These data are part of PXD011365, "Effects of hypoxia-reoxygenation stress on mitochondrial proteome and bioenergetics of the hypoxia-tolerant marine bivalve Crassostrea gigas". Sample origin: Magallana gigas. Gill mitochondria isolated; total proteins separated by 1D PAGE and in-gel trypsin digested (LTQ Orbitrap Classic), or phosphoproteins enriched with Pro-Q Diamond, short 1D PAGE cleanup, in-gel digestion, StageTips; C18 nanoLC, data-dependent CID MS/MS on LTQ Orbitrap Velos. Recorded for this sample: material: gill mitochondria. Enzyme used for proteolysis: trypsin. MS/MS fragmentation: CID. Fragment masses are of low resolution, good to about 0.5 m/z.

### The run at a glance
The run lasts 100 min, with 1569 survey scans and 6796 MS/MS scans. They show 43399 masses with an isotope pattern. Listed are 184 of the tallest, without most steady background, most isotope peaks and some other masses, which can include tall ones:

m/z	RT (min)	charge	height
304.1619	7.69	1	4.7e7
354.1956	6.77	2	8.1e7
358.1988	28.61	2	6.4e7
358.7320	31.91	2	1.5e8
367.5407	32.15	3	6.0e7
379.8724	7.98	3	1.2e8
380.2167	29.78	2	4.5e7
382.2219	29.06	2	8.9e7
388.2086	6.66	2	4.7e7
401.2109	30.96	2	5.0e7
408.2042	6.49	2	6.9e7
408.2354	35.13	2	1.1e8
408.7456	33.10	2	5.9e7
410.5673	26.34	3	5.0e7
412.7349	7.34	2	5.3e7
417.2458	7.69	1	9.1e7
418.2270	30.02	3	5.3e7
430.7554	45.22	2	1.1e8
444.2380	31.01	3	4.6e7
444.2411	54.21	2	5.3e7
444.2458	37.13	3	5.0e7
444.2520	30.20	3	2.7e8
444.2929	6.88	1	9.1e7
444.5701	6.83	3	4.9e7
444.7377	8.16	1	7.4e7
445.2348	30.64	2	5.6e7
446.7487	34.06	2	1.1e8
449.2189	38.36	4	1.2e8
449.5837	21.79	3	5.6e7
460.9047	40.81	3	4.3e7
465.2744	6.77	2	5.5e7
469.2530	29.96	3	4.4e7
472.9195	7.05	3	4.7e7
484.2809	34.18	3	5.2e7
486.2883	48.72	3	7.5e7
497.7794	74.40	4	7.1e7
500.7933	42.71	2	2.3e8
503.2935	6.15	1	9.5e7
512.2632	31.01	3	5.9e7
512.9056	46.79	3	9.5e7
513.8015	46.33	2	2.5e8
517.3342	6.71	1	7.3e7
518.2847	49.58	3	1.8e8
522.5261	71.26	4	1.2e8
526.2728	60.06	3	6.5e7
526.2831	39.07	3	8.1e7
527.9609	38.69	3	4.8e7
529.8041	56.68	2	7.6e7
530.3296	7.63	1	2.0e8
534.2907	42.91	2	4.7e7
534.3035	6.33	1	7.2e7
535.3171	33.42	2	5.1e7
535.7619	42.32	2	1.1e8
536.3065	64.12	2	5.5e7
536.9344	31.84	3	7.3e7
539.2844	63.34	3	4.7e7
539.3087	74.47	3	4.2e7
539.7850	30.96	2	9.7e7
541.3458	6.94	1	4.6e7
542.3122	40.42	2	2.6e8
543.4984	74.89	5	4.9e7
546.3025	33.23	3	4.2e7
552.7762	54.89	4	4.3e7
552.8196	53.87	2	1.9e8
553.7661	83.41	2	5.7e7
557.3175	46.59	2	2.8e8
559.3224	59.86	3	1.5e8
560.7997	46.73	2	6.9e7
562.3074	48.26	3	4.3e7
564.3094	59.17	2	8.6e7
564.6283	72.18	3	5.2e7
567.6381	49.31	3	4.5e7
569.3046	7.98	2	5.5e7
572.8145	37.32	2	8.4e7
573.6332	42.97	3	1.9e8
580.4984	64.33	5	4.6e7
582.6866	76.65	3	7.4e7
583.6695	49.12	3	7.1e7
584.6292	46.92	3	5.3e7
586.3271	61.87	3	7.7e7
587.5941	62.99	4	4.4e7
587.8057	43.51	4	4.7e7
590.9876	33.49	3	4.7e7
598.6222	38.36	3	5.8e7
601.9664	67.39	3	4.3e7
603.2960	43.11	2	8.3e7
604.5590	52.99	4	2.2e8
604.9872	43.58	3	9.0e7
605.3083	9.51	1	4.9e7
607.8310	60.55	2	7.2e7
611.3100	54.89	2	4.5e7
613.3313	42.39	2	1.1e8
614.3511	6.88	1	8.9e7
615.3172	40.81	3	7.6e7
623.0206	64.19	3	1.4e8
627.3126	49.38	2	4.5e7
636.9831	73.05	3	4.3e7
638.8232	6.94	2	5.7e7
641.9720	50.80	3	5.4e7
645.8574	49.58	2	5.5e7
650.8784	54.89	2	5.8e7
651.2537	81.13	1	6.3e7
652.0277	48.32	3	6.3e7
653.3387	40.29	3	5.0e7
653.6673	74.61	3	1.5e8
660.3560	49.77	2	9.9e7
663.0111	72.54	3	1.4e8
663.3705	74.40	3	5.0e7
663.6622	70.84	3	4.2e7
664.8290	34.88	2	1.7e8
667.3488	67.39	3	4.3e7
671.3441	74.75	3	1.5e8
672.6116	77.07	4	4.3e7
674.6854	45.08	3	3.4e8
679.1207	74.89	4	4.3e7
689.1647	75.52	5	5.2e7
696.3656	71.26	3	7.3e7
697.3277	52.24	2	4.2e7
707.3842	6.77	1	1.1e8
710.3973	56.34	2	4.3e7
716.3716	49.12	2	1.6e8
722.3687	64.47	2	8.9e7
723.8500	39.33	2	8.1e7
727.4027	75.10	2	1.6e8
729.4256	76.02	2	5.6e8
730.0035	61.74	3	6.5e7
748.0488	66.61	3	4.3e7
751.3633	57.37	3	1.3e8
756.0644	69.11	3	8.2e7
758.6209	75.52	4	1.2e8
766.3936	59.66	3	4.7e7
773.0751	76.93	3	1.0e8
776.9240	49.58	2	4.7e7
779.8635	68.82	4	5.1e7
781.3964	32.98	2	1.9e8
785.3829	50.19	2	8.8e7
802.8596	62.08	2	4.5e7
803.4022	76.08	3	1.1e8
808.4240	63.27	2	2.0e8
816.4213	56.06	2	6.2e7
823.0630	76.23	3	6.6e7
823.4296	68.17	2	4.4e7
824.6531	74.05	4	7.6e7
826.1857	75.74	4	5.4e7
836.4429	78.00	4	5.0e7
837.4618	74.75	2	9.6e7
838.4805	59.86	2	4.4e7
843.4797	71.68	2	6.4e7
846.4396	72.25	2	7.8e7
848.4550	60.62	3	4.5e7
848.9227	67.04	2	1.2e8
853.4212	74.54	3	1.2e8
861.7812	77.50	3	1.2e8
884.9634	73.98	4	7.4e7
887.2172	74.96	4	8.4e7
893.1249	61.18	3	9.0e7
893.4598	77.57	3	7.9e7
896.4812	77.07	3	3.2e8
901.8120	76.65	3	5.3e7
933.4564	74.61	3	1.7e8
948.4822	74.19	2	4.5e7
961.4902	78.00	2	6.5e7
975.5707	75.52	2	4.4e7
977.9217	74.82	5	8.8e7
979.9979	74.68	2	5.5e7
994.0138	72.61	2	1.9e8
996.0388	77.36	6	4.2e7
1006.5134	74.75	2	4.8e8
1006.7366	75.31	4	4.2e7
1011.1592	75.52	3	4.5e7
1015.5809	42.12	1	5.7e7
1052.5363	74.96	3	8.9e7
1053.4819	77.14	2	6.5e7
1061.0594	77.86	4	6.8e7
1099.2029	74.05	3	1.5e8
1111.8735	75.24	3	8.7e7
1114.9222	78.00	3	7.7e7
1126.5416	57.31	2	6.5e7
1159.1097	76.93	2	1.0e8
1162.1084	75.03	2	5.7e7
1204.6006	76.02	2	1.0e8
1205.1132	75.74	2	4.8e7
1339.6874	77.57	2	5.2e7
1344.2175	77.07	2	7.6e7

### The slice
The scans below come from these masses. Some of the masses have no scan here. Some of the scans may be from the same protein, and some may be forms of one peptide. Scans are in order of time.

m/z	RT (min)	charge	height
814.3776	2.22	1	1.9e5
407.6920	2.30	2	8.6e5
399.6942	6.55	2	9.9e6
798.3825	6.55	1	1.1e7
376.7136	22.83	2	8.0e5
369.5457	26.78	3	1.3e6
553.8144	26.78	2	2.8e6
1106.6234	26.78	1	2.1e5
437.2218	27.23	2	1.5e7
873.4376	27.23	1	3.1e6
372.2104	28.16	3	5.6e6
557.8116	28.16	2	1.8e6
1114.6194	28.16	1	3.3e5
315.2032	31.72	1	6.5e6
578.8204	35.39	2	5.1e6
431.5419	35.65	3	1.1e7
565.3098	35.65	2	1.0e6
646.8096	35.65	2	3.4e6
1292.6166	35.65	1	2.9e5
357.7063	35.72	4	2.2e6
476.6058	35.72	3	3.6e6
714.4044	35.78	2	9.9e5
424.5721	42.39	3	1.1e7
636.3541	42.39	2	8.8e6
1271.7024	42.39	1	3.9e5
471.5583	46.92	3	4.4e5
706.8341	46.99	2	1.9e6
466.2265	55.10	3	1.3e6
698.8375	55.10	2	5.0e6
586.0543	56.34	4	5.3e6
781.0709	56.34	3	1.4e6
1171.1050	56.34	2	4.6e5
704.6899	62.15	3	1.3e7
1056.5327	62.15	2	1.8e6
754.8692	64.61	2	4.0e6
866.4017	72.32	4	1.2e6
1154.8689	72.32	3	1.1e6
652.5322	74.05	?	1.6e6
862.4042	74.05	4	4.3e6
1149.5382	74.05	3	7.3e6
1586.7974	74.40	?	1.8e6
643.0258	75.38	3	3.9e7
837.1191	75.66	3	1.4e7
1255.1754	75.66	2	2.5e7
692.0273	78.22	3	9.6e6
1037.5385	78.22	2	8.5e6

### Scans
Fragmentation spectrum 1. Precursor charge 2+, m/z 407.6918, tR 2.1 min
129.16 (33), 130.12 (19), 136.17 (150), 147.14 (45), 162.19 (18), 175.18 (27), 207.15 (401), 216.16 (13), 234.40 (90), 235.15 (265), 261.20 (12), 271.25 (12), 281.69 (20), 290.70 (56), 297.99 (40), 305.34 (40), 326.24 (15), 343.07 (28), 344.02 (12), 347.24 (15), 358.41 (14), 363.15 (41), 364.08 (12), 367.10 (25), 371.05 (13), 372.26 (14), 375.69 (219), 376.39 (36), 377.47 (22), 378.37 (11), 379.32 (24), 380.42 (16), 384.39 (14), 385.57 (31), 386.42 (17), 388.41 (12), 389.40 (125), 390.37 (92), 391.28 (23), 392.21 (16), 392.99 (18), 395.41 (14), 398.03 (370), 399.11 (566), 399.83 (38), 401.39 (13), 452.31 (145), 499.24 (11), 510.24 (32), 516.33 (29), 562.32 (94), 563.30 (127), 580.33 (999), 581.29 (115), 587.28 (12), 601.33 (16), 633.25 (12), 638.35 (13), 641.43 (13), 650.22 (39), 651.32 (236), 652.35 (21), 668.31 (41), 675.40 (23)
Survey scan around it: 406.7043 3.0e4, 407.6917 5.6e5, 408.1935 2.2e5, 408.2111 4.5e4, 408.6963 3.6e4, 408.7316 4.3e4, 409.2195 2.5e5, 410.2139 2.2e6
Potential peptides:
1. YAQM(ox)ASK (firm, 99%)
From: Multifunctional fusion protein (CGI_10003285, K1RGD1, Magallana gigas)
Ions assigned: 147.14 y1; 305.34 y3; 452.31 y4; 580.33 y5; 290.70 y5++; 651.32 y6; 235.15 b2; 363.15 b3; 510.24 b4; 581.29 b5; 668.31 b6; 129.16 y1-H2O; 562.32 y5-H2O; 650.22 b6-H2O; 207.15 a2; 563.30 b5-H2O or y5-NH3; 399.11 parent-H2O++; 364.08 b3 isotope; 652.35 y6 isotope

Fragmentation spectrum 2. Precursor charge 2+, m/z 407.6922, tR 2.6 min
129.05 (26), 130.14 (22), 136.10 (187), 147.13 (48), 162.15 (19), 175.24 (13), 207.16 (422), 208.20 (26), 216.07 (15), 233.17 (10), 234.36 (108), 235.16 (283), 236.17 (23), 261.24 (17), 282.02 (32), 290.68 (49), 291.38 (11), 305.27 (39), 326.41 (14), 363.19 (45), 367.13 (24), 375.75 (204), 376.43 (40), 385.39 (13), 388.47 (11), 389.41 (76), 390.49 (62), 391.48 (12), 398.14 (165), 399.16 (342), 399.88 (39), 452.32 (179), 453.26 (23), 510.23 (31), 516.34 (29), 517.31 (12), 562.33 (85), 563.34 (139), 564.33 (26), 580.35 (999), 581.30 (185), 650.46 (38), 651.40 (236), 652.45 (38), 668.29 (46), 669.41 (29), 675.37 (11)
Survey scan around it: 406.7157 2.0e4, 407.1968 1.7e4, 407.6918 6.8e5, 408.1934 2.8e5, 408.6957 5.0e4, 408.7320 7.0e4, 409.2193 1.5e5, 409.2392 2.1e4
The same precursor as scan 1. Shared peaks include that scan's b5, b6, y1, y3, y4, y5, y5++ and y6.
Potential peptides:
1. YAQM(ox)ASK (firm, 99%)
From: Multifunctional fusion protein (CGI_10003285, K1RGD1, Magallana gigas)
Ions assigned: 147.13 y1; 234.36 y2; 305.27 y3; 452.32 y4; 580.35 y5; 290.68 y5++; 651.40 y6; 235.16 b2; 363.19 b3; 510.23 b4; 581.30 b5; 668.29 b6; 562.33 y5-H2O; 650.46 b6-H2O; 207.16 a2; 563.34 b5-H2O or y5-NH3; 399.16 parent-H2O++; 453.26 y4 isotope; 652.45 y6 isotope

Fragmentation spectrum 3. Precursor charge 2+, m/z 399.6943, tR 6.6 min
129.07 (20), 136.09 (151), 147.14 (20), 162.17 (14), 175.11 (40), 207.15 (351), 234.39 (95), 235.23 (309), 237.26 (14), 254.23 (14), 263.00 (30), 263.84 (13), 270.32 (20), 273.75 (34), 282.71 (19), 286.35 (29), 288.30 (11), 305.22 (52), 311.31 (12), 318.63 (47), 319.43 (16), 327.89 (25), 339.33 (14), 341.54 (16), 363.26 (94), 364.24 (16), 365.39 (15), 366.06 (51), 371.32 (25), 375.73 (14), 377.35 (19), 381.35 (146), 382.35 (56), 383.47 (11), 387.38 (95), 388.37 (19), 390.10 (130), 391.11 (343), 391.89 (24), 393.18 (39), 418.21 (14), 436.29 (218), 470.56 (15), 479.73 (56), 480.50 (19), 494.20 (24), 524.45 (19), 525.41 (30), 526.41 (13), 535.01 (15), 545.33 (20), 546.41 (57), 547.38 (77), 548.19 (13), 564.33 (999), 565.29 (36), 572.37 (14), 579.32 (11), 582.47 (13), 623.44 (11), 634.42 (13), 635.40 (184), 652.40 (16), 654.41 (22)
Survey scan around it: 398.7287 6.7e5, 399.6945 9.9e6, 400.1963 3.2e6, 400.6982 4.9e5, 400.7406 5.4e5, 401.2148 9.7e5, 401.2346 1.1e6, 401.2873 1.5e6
Compared with scan 1, the neutral mass is about 16.00 Da lighter. Shared peaks include that scan's b2, b3 and y3. Moved by the same mass: scan 1's b4 to 494.20, b5 to 565.29, y4 to 436.29, y5 to 564.33, y6 to 635.40.
Potential peptides:
1. YAQMASK (firm, 99%)
From: Multifunctional fusion protein (CGI_10003285, K1RGD1, Magallana gigas)
Ions assigned: 234.39 y2; 305.22 y3; 436.29 y4; 564.33 y5; 635.40 y6; 235.23 b2; 363.26 b3; 494.20 b4; 565.29 b5; 129.07 y1-H2O; 546.41 y5-H2O; 207.15 a2; 391.11 parent-H2O++; 364.24 b3 isotope

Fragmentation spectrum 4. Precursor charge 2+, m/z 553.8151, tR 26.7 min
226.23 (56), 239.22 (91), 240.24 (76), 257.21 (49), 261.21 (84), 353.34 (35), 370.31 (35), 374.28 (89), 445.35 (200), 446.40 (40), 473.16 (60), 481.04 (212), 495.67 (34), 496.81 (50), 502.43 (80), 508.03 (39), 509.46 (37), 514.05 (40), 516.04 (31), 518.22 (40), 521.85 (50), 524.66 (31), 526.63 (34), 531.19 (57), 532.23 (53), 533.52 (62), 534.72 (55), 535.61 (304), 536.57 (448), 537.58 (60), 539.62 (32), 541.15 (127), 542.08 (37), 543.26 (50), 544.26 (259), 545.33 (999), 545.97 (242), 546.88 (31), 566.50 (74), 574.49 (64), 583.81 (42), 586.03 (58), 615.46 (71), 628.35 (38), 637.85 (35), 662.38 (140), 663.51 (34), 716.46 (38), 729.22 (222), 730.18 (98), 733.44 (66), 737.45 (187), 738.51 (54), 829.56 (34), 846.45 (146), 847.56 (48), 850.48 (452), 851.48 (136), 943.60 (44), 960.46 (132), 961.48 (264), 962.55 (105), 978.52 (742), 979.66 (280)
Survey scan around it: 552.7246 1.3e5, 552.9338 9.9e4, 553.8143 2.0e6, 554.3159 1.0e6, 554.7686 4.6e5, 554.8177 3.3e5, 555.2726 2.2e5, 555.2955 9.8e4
Potential peptides:
1. KQLYEALNK (firm, 99%)
From: Multifunctional fusion protein (CGI_10003285, K1RGD1, Magallana gigas)
Ions assigned: 261.21 y2; 374.28 y3; 445.35 y4; 574.49 y5; 737.45 y6; 850.48 y7; 978.52 y8; 257.21 b2; 370.31 b3; 662.38 b5; 733.44 b6; 846.45 b7; 960.46 b8; 961.48 y8-NH3; 239.22 b2-H2O; 353.34 b3-NH3; 716.46 b6-NH3; 829.56 b7-NH3; 943.60 b8-NH3; 481.04 b8++ or y8-H2O++; 446.40 y4 isotope; 663.51 b5 isotope; 738.51 y6 isotope; 847.56 b7 isotope; 851.48 y7 isotope; 962.55 y8-NH3 isotope; 979.66 y8 isotope

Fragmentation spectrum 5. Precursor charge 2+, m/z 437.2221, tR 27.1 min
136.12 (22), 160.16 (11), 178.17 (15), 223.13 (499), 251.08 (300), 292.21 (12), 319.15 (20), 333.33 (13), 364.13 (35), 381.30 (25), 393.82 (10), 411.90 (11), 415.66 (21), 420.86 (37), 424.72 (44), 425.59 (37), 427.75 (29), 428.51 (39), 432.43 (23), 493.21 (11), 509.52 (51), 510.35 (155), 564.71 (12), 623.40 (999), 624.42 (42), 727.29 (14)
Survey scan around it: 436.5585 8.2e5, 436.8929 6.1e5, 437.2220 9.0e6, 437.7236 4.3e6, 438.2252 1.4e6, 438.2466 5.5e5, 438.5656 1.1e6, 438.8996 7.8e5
Potential peptides:
1. SYIEYAK (firm, 99%)
From: Multifunctional fusion protein (CGI_10003285, K1RGD1, Magallana gigas)
Ions assigned: 381.30 y3; 510.35 y4; 623.40 y5; 251.08 b2; 727.29 b6; 223.13 a2; 136.12 Y immonium; 624.42 y5 isotope

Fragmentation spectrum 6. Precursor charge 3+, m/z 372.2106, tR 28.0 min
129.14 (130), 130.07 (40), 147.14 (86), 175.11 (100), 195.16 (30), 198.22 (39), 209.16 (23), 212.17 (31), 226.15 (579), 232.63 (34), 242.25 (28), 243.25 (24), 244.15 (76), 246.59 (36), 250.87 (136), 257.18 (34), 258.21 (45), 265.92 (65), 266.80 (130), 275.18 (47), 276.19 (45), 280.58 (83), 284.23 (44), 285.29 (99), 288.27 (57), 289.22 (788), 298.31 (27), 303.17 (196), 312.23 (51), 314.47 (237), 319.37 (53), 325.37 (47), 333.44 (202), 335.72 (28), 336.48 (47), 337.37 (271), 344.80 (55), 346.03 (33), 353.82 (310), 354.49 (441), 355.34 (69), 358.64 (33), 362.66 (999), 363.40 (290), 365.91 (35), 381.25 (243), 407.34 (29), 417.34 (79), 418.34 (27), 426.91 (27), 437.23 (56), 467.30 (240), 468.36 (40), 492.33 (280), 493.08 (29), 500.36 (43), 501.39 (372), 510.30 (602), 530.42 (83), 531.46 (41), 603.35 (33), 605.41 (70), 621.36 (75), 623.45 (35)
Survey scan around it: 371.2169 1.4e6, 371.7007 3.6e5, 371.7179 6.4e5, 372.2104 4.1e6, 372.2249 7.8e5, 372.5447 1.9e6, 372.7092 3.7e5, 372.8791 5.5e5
Against scan 5, this peptide measures about 241.18 Da heavier. The peaks in common include that scan's y3, y4 and y5. Shifted by that mass: scan 5's b2 to 492.33 (b4 here).
Potential peptides:
1. IKSYIEYAK (firm, 99%)
From: Multifunctional fusion protein (CGI_10003285, K1RGD1, Magallana gigas)
Ions assigned: 147.14 y1; 381.25 y3; 510.30 y4; 623.45 y5; 501.39 y8++; 242.25 b2; 492.33 b4; 129.14 y1-H2O; 303.17 b5++ or y5-H2O++

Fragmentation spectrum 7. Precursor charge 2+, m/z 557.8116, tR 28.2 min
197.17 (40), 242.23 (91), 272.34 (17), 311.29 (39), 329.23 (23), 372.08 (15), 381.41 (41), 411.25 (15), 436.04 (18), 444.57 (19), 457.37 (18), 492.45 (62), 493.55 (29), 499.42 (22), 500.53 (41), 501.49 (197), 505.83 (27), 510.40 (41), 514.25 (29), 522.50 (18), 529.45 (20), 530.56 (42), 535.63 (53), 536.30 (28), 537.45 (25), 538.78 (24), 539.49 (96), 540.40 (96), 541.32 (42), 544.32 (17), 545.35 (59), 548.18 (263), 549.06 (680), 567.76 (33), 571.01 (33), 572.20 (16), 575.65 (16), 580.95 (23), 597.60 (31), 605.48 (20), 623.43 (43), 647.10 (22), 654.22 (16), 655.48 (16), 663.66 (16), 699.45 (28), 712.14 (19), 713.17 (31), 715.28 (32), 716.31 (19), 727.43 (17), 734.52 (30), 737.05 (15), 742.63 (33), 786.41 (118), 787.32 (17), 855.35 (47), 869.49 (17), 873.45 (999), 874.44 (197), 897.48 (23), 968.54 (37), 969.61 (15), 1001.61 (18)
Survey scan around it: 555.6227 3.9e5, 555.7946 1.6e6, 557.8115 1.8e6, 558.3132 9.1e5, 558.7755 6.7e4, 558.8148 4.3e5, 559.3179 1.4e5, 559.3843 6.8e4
The same neutral mass as scan 6, at another charge and at about the same time. Shared peaks include scan 6's b2, y3, y4, y5 and y8++.
Potential peptides:
1. IKSYIEYAK (firm, 99%)
From: Multifunctional fusion protein (CGI_10003285, K1RGD1, Magallana gigas)
Ions assigned: 381.41 y3; 510.40 y4; 623.43 y5; 786.41 y6; 873.45 y7; 501.49 y8++; 242.23 b2; 329.23 b3; 734.52 b6; 897.48 b7; 968.54 b8; 311.29 b3-H2O; 549.06 parent-H2O++; 787.32 y6 isotope; 874.44 y7 isotope; 969.61 b8 isotope

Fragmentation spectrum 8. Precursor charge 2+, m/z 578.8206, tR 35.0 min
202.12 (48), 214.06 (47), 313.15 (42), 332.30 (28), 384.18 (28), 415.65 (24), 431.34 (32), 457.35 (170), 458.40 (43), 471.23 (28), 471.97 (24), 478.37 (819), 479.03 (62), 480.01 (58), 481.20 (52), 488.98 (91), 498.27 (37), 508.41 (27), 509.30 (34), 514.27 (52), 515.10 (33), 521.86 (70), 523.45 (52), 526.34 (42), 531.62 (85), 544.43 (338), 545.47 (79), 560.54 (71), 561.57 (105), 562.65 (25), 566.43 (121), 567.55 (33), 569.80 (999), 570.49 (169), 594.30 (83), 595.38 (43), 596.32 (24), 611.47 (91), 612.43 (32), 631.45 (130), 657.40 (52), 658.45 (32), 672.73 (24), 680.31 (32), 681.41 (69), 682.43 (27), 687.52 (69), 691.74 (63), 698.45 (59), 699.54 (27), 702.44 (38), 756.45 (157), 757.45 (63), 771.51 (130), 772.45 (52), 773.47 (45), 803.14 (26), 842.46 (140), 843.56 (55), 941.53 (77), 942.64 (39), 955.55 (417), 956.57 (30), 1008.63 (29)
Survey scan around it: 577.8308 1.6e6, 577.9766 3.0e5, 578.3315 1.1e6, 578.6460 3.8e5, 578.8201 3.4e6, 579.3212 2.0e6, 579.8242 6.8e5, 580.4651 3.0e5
Potential peptides:
1. NSPNLSIVAGGK (firm, 99%)
From: Multifunctional fusion protein (CGI_10003285, K1RGD1, Magallana gigas)
Ions assigned: 332.30 y4; 431.34 y5; 544.43 y6; 631.45 y7; 955.55 y10; 478.37 y10++; 202.12 b2; 526.34 b5; 508.41 b5-H2O; 509.30 b5-NH3; 498.27 a5; 569.80 parent-H2O++; 545.47 y6 isotope; 956.57 y10 isotope

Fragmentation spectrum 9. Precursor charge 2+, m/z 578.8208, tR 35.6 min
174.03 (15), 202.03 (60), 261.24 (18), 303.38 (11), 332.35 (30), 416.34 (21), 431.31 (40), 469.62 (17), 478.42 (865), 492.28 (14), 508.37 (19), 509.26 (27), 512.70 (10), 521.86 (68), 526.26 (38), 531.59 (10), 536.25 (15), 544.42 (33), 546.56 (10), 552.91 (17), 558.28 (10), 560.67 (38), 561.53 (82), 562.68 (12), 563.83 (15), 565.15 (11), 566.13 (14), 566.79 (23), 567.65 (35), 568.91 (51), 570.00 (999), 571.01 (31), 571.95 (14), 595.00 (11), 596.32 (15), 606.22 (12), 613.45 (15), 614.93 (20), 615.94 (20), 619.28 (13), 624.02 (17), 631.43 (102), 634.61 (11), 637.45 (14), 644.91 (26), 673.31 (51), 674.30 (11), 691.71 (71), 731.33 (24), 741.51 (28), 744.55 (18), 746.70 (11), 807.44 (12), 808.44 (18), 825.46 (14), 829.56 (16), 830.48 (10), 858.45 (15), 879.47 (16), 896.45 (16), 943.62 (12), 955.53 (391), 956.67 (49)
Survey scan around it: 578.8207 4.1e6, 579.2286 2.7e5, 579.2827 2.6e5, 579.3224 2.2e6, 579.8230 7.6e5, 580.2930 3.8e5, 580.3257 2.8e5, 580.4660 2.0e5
The same precursor as scan 8. Shared peaks include scan 8's b2, b5, y4, y5, y6, y7, y10 and y10++.
Potential peptides:
1. NSPNLSIVAGGK (firm, 99%)
From: Multifunctional fusion protein (CGI_10003285, K1RGD1, Magallana gigas)
Ions assigned: 332.35 y4; 431.31 y5; 544.42 y6; 631.43 y7; 955.53 y10; 478.42 y10++; 521.86 y11++; 202.03 b2; 526.26 b5; 509.26 b5-NH3; 570.00 parent-H2O++; 956.67 y10 isotope

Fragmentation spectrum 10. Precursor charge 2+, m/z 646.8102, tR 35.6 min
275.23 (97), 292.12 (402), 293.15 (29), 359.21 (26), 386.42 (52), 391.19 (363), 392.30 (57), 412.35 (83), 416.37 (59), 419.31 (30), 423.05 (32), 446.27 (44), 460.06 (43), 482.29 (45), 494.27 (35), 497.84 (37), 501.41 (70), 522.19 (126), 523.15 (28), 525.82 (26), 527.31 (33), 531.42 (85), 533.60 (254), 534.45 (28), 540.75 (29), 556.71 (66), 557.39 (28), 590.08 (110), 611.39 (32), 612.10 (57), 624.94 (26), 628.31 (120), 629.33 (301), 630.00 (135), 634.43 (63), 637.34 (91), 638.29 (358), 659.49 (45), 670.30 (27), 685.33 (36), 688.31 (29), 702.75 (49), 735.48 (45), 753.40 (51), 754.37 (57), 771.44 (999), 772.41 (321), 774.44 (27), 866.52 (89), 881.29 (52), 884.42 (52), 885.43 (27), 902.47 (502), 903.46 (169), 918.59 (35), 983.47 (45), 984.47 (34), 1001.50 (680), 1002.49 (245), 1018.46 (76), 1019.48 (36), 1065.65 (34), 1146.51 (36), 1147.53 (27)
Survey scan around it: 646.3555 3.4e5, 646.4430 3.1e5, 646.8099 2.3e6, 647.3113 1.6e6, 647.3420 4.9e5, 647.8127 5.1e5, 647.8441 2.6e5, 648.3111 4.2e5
Potential peptides:
1. YQVMPFDHQK (firm, 99%)
From: Multifunctional fusion protein (CGI_10003285, K1RGD1, Magallana gigas)
Ions assigned: 275.23 y2; 412.35 y3; 527.31 y4; 771.44 y6; 902.47 y7; 1001.50 y8; 292.12 b2; 391.19 b3; 522.19 b4; 1018.46 b8; 1146.51 b9; 753.40 y6-H2O; 754.37 y6-NH3; 884.42 y7-H2O; 983.47 y8-H2O; 494.27 a4; 638.29 parent-H2O++; 392.30 b3 isotope; 523.15 b4 isotope; 772.41 y6 isotope; 903.46 y7 isotope; 1002.49 y8 isotope; 1019.48 b8 isotope; 1147.53 b9 isotope

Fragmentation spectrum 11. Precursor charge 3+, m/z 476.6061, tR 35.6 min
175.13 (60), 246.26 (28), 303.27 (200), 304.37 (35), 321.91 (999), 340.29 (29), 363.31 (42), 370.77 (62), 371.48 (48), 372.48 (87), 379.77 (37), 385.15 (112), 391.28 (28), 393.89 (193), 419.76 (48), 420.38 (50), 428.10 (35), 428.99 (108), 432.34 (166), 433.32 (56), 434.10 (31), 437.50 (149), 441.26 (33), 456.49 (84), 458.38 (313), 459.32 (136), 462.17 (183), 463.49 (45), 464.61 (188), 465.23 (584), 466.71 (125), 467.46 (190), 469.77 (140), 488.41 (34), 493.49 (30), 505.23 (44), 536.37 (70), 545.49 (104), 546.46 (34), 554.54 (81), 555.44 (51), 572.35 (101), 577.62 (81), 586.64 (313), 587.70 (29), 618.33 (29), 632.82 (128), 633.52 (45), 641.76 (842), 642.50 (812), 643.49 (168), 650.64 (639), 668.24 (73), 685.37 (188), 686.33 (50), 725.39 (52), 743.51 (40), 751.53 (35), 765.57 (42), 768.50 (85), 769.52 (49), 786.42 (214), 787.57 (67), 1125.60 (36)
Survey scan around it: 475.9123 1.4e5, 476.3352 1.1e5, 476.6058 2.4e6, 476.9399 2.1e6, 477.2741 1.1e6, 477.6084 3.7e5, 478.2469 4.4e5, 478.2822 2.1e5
Potential peptides:
1. KQWELTPLEKR (firm, 99%)
From: Multifunctional fusion protein (CGI_10003285, K1RGD1, Magallana gigas)
Ions assigned: 175.13 y1; 303.27 y2; 432.34 y3; 545.49 y4; 642.50 y5; 321.91 y5++; 743.51 y6; 372.48 y6++; 428.99 y7++; 493.49 y8++; 586.64 y9++; 650.64 y10++; 572.35 b4; 685.37 b5; 786.42 b6; 393.89 b6++; 1125.60 b9; 363.31 y6-H2O++; 577.62 y9-H2O++; 768.50 b6-H2O; 554.54 b9-H2O++; 546.46 y4 isotope; 643.49 y5 isotope; 686.33 b5 isotope; 769.52 b6-H2O isotope; 787.57 b6 isotope

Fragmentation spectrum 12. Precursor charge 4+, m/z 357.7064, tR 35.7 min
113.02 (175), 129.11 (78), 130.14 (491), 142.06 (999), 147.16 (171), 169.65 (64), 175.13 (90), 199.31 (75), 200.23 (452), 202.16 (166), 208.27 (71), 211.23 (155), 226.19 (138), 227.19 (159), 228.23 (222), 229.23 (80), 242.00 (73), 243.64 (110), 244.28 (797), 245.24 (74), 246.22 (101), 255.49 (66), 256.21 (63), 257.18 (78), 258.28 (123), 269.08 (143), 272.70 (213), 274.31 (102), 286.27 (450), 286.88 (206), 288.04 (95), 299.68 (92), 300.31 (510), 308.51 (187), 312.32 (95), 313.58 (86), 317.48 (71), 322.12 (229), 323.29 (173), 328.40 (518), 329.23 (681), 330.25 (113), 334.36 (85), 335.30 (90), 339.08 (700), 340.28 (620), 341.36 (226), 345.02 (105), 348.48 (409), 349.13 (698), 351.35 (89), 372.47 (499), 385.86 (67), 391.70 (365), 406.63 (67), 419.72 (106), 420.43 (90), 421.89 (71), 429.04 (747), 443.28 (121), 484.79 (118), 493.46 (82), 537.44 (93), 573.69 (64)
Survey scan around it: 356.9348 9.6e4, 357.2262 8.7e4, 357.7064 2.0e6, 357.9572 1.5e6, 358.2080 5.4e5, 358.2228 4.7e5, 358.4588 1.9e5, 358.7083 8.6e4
The same neutral mass as scan 11, in a different charge state and at about the same time. Recurring here: that scan's y1, y6++, y7++ and y8++.
Potential peptides:
1. KQWELTPLEKR (good, 90%)
From: Multifunctional fusion protein (CGI_10003285, K1RGD1, Magallana gigas)
Ions assigned: 175.13 y1; 372.47 y6++; 429.04 y7++; 493.46 y8++; 329.23 y8+++; 257.18 b2; 129.11 b2++; 443.28 b3; 286.88 b4++

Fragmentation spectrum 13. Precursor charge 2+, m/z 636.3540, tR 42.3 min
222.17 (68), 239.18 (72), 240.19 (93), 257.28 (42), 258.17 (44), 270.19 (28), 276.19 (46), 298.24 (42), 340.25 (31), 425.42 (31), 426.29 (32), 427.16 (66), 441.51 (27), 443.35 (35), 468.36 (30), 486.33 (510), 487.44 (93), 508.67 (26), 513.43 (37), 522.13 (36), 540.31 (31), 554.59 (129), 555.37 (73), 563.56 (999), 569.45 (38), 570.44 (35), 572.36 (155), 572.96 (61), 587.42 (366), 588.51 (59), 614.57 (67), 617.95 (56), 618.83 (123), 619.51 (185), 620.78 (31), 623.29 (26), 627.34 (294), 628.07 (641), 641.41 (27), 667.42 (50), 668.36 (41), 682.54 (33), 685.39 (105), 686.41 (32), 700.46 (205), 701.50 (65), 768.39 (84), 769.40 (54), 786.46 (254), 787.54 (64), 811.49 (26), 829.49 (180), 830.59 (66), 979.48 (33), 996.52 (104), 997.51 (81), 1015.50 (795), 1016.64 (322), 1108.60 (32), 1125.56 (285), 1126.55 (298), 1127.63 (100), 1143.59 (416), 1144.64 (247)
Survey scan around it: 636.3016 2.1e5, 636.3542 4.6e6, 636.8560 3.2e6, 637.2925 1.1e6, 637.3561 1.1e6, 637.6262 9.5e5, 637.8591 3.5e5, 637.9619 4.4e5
Compared with scan 11, this peptide measures about 156.10 Da lighter. Recurring here: scan 11's b5, b6 and b9. Moved by the same mass: that scan's y3 to 276.19 (y2 here), y5 to 486.33 (y4 here), y6 to 587.42 (y5 here).
Potential peptides:
1. KQWELTPLEK (firm, 99%)
From: Multifunctional fusion protein (CGI_10003285, K1RGD1, Magallana gigas)
Ions assigned: 276.19 y2; 486.33 y4; 587.42 y5; 700.46 y6; 829.49 y7; 1015.50 y8; 1143.59 y9; 257.28 b2; 443.35 b3; 685.39 b5; 786.46 b6; 996.52 b8; 1125.56 b9; 258.17 y2-H2O; 468.36 y4-H2O; 569.45 y5-H2O; 811.49 y7-H2O; 1126.55 y9-NH3; 239.18 b2-H2O; 240.19 b2-NH3; 426.29 b3-NH3; 667.42 b5-H2O; 768.39 b6-H2O; 979.48 b8-NH3; 1108.60 b9-NH3; 563.56 b9++ or y9-H2O++; 572.36 b4 or y9++; 627.34 parent-H2O++; 487.44 y4 isotope; 588.51 y5 isotope; 686.41 b5 isotope; 701.50 y6 isotope; 787.54 b6 isotope; 830.59 y7 isotope; 997.51 b8 isotope; 1016.64 y8 isotope; 1127.63 y9-NH3 isotope; 1144.64 y9 isotope

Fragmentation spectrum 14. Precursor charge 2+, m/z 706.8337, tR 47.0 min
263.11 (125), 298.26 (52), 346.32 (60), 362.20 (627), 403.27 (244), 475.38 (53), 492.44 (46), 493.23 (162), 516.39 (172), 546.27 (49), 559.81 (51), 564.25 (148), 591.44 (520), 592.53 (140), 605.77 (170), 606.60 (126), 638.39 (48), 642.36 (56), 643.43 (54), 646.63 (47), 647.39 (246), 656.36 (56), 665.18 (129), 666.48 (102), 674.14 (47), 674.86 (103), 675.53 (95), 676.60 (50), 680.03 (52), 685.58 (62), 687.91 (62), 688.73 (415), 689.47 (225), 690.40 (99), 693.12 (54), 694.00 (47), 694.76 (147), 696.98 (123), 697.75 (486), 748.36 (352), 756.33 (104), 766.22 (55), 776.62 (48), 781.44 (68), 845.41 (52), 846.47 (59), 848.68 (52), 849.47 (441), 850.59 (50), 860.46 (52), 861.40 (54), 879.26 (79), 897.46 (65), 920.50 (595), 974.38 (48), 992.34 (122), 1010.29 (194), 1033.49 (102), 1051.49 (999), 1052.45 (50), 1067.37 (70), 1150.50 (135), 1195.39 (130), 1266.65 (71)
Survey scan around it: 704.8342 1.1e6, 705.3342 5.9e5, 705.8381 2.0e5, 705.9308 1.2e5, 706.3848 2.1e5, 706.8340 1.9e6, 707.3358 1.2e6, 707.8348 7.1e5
Potential peptides:
1. M(ox)DVMATTMLGQAK (firm, 99%)
From: Multifunctional fusion protein (CGI_10003285, K1RGD1, Magallana gigas)
Ions assigned: 346.32 y3; 403.27 y4; 516.39 y5; 647.39 y6; 748.36 y7; 849.47 y8; 920.50 y9; 1051.49 y10; 1150.50 y11; 263.11 b2; 362.20 b3; 493.23 b4; 564.25 b5; 665.18 b6; 766.22 b7; 897.46 b8; 1067.37 b10; 1195.39 b11; 1266.65 b12; 1033.49 y10-H2O; 546.27 b5-H2O; 879.26 b8-H2O; 697.75 parent-H2O++; 850.59 y8 isotope; 1052.45 y10 isotope

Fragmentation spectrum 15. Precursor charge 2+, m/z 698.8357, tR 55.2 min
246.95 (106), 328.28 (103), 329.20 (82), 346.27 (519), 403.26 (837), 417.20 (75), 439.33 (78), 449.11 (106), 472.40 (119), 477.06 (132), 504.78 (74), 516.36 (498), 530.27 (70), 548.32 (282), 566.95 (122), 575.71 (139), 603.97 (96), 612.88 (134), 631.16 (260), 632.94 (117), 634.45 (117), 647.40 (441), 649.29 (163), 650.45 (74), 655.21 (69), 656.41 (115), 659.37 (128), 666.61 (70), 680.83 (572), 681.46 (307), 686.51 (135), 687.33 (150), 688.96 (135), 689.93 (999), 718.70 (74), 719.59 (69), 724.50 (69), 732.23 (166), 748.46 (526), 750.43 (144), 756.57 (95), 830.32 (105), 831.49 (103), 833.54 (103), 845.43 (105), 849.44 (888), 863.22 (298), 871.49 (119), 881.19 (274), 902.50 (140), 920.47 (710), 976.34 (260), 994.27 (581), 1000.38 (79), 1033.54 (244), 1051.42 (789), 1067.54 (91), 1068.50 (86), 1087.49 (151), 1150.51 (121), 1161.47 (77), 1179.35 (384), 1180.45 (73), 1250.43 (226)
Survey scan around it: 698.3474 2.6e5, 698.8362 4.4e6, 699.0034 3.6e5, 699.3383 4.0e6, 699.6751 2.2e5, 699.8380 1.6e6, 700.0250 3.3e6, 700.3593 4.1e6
Relative to scan 14, this peptide measures about 16.00 Da lighter. The peaks in common include that scan's y4, y5, y6, y7, y8, y9 and y11. Moved by the same mass: scan 14's b2 to 246.95, b4 to 477.06, b5 to 548.32, b6 to 649.29, b7 to 750.43.
Potential peptides:
1. MDVMATTMLGQAK (firm, 99%)
From: Multifunctional fusion protein (CGI_10003285, K1RGD1, Magallana gigas)
Ions assigned: 403.26 y4; 516.36 y5; 647.40 y6; 748.46 y7; 849.44 y8; 920.47 y9; 1150.51 y11; 246.95 b2; 477.06 b4; 548.32 b5; 649.29 b6; 750.43 b7; 881.19 b8; 994.27 b9; 1179.35 b11; 1250.43 b12; 902.50 y9-H2O; 530.27 b5-H2O; 631.16 b6-H2O; 732.23 b7-H2O; 863.22 b8-H2O; 976.34 b9-H2O; 1161.47 b11-H2O; 449.11 a4; 328.28 b3-H2O or y3-H2O; 346.27 y3 or b3; 1033.54 b10-H2O or y10-H2O; 1051.42 y10 or b10; 689.93 parent-H2O++; 650.45 b6 isotope; 1180.45 b11 isotope

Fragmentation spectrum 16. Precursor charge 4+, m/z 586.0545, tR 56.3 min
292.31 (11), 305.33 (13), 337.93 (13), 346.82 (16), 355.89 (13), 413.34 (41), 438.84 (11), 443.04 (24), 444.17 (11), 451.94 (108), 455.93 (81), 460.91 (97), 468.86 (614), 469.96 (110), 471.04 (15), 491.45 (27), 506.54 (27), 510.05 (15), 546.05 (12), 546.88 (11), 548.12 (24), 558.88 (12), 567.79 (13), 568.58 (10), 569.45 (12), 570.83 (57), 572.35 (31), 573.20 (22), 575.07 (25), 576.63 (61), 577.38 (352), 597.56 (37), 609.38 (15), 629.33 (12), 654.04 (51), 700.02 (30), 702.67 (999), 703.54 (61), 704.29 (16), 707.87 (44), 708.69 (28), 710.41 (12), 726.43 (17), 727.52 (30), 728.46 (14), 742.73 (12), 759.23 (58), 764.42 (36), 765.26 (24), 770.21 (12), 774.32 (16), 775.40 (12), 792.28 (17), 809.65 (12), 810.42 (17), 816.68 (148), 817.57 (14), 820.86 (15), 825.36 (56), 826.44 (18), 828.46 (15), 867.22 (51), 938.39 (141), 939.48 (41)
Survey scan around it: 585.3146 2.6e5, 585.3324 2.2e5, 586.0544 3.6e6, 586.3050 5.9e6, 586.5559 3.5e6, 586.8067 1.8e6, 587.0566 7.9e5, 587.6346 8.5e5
Potential peptides:
1. YKDTTTDIPIVIGDEEFRTK (firm, 99%)
From: Multifunctional fusion protein (CGI_10003285, K1RGD1, Magallana gigas)
Ions assigned: 597.56 y10++; 654.04 y11++; 702.67 y12++; 468.86 y12+++; 759.23 y13++; 816.68 y14++; 867.22 y15++; 825.36 b7; 413.34 b7++; 938.39 b8; 575.07 b10++; 460.91 b8-H2O++; 826.44 b7 isotope; 939.48 b8 isotope

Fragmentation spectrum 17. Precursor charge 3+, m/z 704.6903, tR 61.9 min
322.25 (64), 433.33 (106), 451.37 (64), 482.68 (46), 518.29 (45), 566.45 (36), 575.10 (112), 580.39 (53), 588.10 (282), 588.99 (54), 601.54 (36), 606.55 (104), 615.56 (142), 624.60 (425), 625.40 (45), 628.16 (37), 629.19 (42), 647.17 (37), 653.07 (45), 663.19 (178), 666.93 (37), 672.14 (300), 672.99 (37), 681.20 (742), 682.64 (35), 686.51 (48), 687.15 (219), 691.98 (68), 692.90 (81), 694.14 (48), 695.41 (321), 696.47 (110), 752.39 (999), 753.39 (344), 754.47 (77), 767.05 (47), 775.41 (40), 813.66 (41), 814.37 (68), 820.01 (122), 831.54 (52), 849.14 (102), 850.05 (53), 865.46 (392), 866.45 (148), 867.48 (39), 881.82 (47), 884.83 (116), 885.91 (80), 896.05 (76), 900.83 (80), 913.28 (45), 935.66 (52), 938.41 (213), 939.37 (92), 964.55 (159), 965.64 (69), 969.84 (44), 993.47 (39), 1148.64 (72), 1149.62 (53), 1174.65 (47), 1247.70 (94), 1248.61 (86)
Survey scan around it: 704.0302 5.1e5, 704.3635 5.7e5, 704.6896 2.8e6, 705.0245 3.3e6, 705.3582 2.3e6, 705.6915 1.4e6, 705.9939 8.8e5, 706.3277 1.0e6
Against scan 16, the neutral mass is about 229.14 Da lighter. Shared peaks include that scan's b8 and b10++. Shifted by that mass, divided by the ion's charge: scan 16's y12++ to 588.10 (y10++ here).
Potential peptides:
1. YKDTTTDIPIVIGDEEFR (firm, 99%)
From: Multifunctional fusion protein (CGI_10003285, K1RGD1, Magallana gigas)
Ions assigned: 322.25 y2; 451.37 y3; 580.39 y4; 695.41 y5; 752.39 y6; 865.46 y7; 964.55 y8; 1174.65 y10; 588.10 y10++; 938.41 b8; 518.29 b9++; 1148.64 b10; 575.10 b10++; 1247.70 b11; 624.60 b11++; 681.20 b12++; 767.05 b14++; 831.54 b15++; 896.05 b16++; 692.90 y12-H2O++; 615.56 b11-H2O++; 672.14 b12-H2O++; 433.33 y7++ or y3-H2O; 696.47 y5 isotope; 753.39 y6 isotope; 866.45 y7 isotope; 939.37 b8 isotope; 965.64 y8 isotope; 1149.62 b10 isotope; 1248.61 b11 isotope

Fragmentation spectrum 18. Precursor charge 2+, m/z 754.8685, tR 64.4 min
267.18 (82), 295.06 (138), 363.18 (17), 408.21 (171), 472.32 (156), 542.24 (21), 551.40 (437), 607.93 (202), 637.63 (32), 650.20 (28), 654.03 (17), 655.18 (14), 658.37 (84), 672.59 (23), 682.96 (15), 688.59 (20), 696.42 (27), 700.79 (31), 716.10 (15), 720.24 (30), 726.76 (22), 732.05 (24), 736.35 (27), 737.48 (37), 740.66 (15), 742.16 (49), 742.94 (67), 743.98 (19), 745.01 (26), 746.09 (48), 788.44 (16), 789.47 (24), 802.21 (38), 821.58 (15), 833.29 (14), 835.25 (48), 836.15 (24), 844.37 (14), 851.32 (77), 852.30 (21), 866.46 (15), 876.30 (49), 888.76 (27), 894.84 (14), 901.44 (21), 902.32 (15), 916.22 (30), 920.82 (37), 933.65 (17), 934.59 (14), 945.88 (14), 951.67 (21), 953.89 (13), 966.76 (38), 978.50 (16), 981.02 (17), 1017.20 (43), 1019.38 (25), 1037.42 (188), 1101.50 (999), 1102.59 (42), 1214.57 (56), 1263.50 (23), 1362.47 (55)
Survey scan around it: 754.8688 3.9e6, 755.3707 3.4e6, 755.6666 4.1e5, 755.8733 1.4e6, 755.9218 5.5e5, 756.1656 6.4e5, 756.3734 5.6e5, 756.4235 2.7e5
Potential peptides:
1. MYIPQSMWPEVK (firm, 99%)
From: Multifunctional fusion protein (CGI_10003285, K1RGD1, Magallana gigas)
Ions assigned: 472.32 y4; 658.37 y5; 789.47 y6; 876.30 y7; 1101.50 y9; 551.40 y9++; 1214.57 y10; 607.93 y10++; 295.06 b2; 408.21 b3; 720.24 b6; 851.32 b7; 1037.42 b8; 1263.50 b10; 1362.47 b11; 542.24 y9-H2O++; 833.29 b7-H2O; 1019.38 b8-H2O; 267.18 a2; 852.30 b7 isotope; 1102.59 y9 isotope

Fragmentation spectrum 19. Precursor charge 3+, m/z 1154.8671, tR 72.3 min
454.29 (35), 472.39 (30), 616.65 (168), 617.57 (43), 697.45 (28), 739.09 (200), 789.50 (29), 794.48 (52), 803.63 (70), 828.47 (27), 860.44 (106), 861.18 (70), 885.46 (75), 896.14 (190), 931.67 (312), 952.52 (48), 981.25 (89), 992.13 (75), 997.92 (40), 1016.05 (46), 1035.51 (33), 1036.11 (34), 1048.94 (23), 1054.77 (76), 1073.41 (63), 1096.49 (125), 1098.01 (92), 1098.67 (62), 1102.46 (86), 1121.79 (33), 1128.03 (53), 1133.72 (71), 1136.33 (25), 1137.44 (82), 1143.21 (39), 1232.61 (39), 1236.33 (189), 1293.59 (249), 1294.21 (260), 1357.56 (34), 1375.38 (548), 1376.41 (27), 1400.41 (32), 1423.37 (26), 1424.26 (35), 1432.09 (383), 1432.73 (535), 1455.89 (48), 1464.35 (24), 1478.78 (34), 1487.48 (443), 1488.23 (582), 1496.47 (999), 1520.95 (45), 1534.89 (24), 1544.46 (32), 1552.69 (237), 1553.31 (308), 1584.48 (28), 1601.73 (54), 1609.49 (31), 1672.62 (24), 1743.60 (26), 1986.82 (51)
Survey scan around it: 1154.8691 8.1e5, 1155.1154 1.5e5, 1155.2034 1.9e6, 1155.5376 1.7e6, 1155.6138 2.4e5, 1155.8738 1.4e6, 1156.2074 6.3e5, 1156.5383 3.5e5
Potential peptides:
1. ASSLIQNYDFESFVAANEPM(ox)PSYGPDSPERK (good, 95%)
From: Multifunctional fusion protein (CGI_10003285, K1RGD1, Magallana gigas)
Ions assigned: 828.47 y7; 885.46 y8; 1232.61 y11; 739.09 y13++; 803.63 y14++; 896.14 y16++; 931.67 y17++; 981.25 y18++; 1054.77 y19++; 1098.01 y20++; 1236.33 y22++; 1293.59 y23++; 1375.38 y24++; 1432.09 y25++; 1496.47 y26++; 997.92 y26+++; 1552.69 y27++; 1609.49 y28++; 1073.41 y28+++; 1102.46 y29+++; 472.39 b5; 1601.73 b14; 1672.62 b15; 1986.82 b18; 1424.26 b26++; 454.29 b5-H2O; 616.65 y5 or y11++; 860.44 y15++ or b8-NH3

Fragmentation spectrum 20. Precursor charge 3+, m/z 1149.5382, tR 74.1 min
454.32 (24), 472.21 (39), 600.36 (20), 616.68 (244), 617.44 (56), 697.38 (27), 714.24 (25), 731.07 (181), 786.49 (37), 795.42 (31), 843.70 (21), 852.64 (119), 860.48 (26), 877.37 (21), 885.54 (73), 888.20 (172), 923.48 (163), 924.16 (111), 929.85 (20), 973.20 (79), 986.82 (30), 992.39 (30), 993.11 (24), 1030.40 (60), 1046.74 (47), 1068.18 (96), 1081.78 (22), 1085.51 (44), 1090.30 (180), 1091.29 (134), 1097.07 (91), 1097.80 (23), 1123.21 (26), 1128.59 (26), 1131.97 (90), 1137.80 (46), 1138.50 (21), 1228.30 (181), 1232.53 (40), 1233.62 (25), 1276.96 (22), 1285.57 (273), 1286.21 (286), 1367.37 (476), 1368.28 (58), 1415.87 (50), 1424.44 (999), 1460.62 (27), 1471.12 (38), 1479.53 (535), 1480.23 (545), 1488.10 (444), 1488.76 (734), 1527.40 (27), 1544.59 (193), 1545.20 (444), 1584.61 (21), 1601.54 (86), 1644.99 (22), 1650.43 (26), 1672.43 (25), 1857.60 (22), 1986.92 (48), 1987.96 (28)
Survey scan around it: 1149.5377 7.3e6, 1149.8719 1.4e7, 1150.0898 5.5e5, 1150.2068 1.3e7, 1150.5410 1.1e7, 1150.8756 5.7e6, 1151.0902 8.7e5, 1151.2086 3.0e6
Compared with scan 19, the neutral mass is about 15.99 Da lighter. The peaks in common include that scan's b5, b18, y8 and y11. Moved by the same mass, divided by the ion's charge: that scan's y14++ to 795.42, y16++ to 888.20, y17++ to 923.48, y18++ to 973.20, y19++ to 1046.74.
Potential peptides:
1. ASSLIQNYDFESFVAANEPMPSYGPDSPERK (firm, 99%)
From: Multifunctional fusion protein (CGI_10003285, K1RGD1, Magallana gigas)
Ions assigned: 885.54 y8; 1232.53 y11; 1460.62 y13; 795.42 y14++; 852.64 y15++; 888.20 y16++; 923.48 y17++; 973.20 y18++; 1046.74 y19++; 1090.30 y20++; 1228.30 y22++; 1285.57 y23++; 1367.37 y24++; 1424.44 y25++; 1488.10 y26++; 1545.20 y27++; 1068.18 y28+++; 1644.99 y29++; 1097.07 y29+++; 472.21 b5; 600.36 b6; 877.37 b8; 992.39 b9; 1986.92 b18; 454.32 b5-H2O; 697.38 b7-NH3; 860.48 b8-NH3; 1584.61 b14-NH3; 731.07 y13++ or y6; 1479.53 y26-H2O++ or y26-NH3++; 1601.54 y28++ or b14; 1233.62 y11 isotope; 1987.96 b18 isotope

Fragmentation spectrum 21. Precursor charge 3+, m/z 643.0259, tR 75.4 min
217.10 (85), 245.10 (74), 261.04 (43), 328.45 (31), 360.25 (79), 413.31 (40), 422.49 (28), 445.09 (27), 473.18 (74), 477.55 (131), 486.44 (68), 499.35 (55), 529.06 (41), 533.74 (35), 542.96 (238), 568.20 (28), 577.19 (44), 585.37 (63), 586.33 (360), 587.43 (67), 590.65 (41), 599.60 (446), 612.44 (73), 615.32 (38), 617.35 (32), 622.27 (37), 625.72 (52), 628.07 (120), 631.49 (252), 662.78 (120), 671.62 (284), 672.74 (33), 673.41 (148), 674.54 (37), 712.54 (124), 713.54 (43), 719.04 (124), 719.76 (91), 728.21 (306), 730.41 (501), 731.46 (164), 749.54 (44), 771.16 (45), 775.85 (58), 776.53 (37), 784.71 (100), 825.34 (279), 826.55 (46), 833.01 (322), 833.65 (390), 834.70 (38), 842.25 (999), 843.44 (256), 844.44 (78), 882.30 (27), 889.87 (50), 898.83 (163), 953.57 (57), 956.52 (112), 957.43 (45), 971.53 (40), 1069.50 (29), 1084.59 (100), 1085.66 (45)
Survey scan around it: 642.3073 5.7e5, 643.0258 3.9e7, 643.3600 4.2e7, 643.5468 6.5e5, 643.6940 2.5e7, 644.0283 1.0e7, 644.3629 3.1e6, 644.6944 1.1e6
Potential peptides:
1. MLDILKEIQLGSPLDNK (firm, 99%)
From: Multifunctional fusion protein (CGI_10003285, K1RGD1, Magallana gigas)
Ions assigned: 673.41 y6; 730.41 y7; 971.53 y9; 486.44 y9++; 728.21 y13++; 784.71 y14++; 842.25 y15++; 898.83 y16++; 245.10 b2; 360.25 b3; 473.18 b4; 956.52 b8; 628.07 b11++; 719.76 b13++; 776.53 b14++; 719.04 y13-H2O++; 833.01 y15-H2O++; 217.10 a2; 542.96 y10++ or b9++; 586.33 y5 or b5; 599.60 b10++ or y16+++; 671.62 y12++ or b12++; 833.65 b15++ or y15-NH3++; 843.44 y8 or b7; 1084.59 y10 or b9; 674.54 y6 isotope; 731.46 y7 isotope; 957.43 b8 isotope

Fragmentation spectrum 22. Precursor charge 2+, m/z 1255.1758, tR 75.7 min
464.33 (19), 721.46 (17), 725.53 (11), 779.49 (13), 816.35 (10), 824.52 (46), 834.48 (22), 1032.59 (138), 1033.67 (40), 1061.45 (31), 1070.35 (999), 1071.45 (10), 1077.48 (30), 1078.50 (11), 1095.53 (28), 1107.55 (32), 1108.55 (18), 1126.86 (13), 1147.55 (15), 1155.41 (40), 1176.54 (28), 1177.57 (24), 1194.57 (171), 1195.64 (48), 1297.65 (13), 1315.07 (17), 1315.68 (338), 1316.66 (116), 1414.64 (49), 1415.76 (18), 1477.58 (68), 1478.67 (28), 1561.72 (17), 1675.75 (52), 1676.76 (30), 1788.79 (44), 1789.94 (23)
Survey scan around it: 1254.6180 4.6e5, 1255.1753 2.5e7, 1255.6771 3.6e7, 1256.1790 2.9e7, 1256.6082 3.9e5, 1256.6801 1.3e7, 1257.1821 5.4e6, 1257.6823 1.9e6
Potential peptides:
1. EAGLPPGVINFVPADGPVFGDVITK (good, 90%)
From: Multifunctional fusion protein (CGI_10003285, K1RGD1, Magallana gigas)
Ions assigned: 1032.59 y10; 1147.55 y11; 1315.68 y13; 1414.64 y14; 1675.75 y16; 1788.79 y17; 1070.35 y21++; 1155.41 y23++; 834.48 b9; 1095.53 b11; 1194.57 b12; 1477.58 b15; 1297.65 y13-H2O; 816.35 b9-H2O; 1077.48 b11-H2O; 1176.54 b12-H2O; 1033.67 y10 isotope; 1195.64 b12 isotope; 1316.66 y13 isotope; 1415.76 y14 isotope; 1478.67 b15 isotope; 1676.76 y16 isotope; 1789.94 y17 isotope

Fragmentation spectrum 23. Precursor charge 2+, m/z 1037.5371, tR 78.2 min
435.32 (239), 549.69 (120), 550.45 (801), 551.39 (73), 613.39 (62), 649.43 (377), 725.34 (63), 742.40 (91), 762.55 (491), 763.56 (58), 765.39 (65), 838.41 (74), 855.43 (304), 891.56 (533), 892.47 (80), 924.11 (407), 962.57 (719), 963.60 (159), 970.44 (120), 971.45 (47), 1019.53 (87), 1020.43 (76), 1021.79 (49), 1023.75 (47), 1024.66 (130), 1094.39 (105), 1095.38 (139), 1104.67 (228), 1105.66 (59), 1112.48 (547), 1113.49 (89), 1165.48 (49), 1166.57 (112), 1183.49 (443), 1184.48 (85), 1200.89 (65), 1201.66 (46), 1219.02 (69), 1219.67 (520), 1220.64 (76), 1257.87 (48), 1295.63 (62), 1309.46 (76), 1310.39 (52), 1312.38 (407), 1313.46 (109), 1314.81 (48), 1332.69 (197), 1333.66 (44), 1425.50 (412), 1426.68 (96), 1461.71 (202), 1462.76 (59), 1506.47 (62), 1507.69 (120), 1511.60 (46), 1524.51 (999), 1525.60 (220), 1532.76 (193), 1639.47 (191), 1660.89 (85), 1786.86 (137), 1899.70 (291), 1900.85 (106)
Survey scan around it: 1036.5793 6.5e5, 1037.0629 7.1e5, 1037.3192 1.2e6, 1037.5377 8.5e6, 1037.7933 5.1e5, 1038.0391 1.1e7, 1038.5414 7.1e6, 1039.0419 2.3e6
Potential peptides:
1. NIWQAEIDAAAELVDFLR (firm, 99%)
From: Multifunctional fusion protein (CGI_10003285, K1RGD1, Magallana gigas)
Ions assigned: 435.32 y3; 550.45 y4; 649.43 y5; 762.55 y6; 891.56 y7; 962.57 y8; 1104.67 y10; 1219.67 y11; 1332.69 y12; 1461.71 y13; 1532.76 y14; 1660.89 y15; 924.11 y16++; 613.39 b5; 742.40 b6; 855.43 b7; 970.44 b8; 1112.48 b10; 1183.49 b11; 1312.38 b12; 1425.50 b13; 1524.51 b14; 1786.86 b16; 1899.70 b17; 1314.81 y12-H2O; 725.34 b6-NH3; 838.41 b7-NH3; 1094.39 b10-H2O; 1095.38 b10-NH3; 1165.48 b11-H2O; 1166.57 b11-NH3; 1295.63 b12-NH3; 1507.69 b14-NH3; 551.39 y4 isotope; 763.56 y6 isotope; 892.47 y7 isotope; 963.60 y8 isotope; 971.45 b8 isotope; 1105.66 y10 isotope; 1113.49 b10 isotope; 1184.48 b11 isotope; 1220.64 y11 isotope; 1313.46 b12 isotope; 1333.66 y12 isotope; 1426.68 b13 isotope; 1462.76 y13 isotope; 1525.60 b14 isotope; 1900.85 b17 isotope

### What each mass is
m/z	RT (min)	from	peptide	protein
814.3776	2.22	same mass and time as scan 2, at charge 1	YAQM(ox)ASK	Multifunctional fusion protein (K1RGD1)
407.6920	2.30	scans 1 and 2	YAQM(ox)ASK	Multifunctional fusion protein (K1RGD1)
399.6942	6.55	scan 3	YAQMASK	Multifunctional fusion protein (K1RGD1)
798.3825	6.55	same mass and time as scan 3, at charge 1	YAQMASK	Multifunctional fusion protein (K1RGD1)
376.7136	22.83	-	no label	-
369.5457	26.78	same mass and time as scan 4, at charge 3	KQLYEALNK	Multifunctional fusion protein (K1RGD1)
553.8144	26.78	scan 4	KQLYEALNK	Multifunctional fusion protein (K1RGD1)
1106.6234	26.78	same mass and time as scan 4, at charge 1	KQLYEALNK	Multifunctional fusion protein (K1RGD1)
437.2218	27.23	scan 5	SYIEYAK	Multifunctional fusion protein (K1RGD1)
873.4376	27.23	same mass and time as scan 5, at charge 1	SYIEYAK	Multifunctional fusion protein (K1RGD1)
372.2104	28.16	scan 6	IKSYIEYAK	Multifunctional fusion protein (K1RGD1)
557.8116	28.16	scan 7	IKSYIEYAK	Multifunctional fusion protein (K1RGD1)
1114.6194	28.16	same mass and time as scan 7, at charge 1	IKSYIEYAK	Multifunctional fusion protein (K1RGD1)
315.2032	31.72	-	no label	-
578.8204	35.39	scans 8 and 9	NSPNLSIVAGGK	Multifunctional fusion protein (K1RGD1)
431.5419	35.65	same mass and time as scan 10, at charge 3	YQVMPFDHQK	Multifunctional fusion protein (K1RGD1)
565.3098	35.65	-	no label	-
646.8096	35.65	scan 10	YQVMPFDHQK	Multifunctional fusion protein (K1RGD1)
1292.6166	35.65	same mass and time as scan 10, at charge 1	YQVMPFDHQK	Multifunctional fusion protein (K1RGD1)
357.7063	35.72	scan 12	KQWELTPLEKR	Multifunctional fusion protein (K1RGD1)
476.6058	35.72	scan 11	KQWELTPLEKR	Multifunctional fusion protein (K1RGD1)
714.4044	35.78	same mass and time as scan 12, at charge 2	KQWELTPLEKR	Multifunctional fusion protein (K1RGD1)
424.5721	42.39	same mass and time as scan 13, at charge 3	KQWELTPLEK	Multifunctional fusion protein (K1RGD1)
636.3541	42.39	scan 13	KQWELTPLEK	Multifunctional fusion protein (K1RGD1)
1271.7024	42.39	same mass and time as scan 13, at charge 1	KQWELTPLEK	Multifunctional fusion protein (K1RGD1)
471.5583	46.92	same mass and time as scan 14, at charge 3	M(ox)DVMATTMLGQAK	Multifunctional fusion protein (K1RGD1)
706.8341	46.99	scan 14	M(ox)DVMATTMLGQAK	Multifunctional fusion protein (K1RGD1)
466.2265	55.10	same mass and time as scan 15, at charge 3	MDVMATTMLGQAK	Multifunctional fusion protein (K1RGD1)
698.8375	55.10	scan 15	MDVMATTMLGQAK	Multifunctional fusion protein (K1RGD1)
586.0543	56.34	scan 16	YKDTTTDIPIVIGDEEFRTK	Multifunctional fusion protein (K1RGD1)
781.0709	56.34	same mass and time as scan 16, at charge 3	YKDTTTDIPIVIGDEEFRTK	Multifunctional fusion protein (K1RGD1)
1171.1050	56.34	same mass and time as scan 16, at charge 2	YKDTTTDIPIVIGDEEFRTK	Multifunctional fusion protein (K1RGD1)
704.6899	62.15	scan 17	YKDTTTDIPIVIGDEEFR	Multifunctional fusion protein (K1RGD1)
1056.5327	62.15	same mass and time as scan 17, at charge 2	YKDTTTDIPIVIGDEEFR	Multifunctional fusion protein (K1RGD1)
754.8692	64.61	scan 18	MYIPQSMWPEVK	Multifunctional fusion protein (K1RGD1)
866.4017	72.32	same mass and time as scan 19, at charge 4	ASSLIQNYDFESFVAANEPM(ox)PSYGPDSPERK	Multifunctional fusion protein (K1RGD1)
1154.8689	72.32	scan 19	ASSLIQNYDFESFVAANEPM(ox)PSYGPDSPERK	Multifunctional fusion protein (K1RGD1)
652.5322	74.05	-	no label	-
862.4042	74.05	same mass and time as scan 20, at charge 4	ASSLIQNYDFESFVAANEPMPSYGPDSPERK	Multifunctional fusion protein (K1RGD1)
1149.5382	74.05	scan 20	ASSLIQNYDFESFVAANEPMPSYGPDSPERK	Multifunctional fusion protein (K1RGD1)
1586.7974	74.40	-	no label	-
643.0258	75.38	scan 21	MLDILKEIQLGSPLDNK	Multifunctional fusion protein (K1RGD1)
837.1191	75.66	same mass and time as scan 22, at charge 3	EAGLPPGVINFVPADGPVFGDVITK	Multifunctional fusion protein (K1RGD1)
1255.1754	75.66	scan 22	EAGLPPGVINFVPADGPVFGDVITK	Multifunctional fusion protein (K1RGD1)
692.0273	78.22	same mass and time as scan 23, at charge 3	NIWQAEIDAAAELVDFLR	Multifunctional fusion protein (K1RGD1)
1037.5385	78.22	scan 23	NIWQAEIDAAAELVDFLR	Multifunctional fusion protein (K1RGD1)

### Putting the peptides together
- Scans 1, 2, 3, 4, 5, 6, 7, 8, 9, 10, 11, 12, 13, 14, 15, 16, 17, 18, 19, 20, 21, 22 and 23: 16 peptides of Multifunctional fusion protein (CGI_10003285, K1RGD1, Magallana gigas). These scans cover residues 23-81, 85-94, 119-129, 146-176, 257-281, 360-371, 374-390, 405-425 and 471-477 of its 568 residues.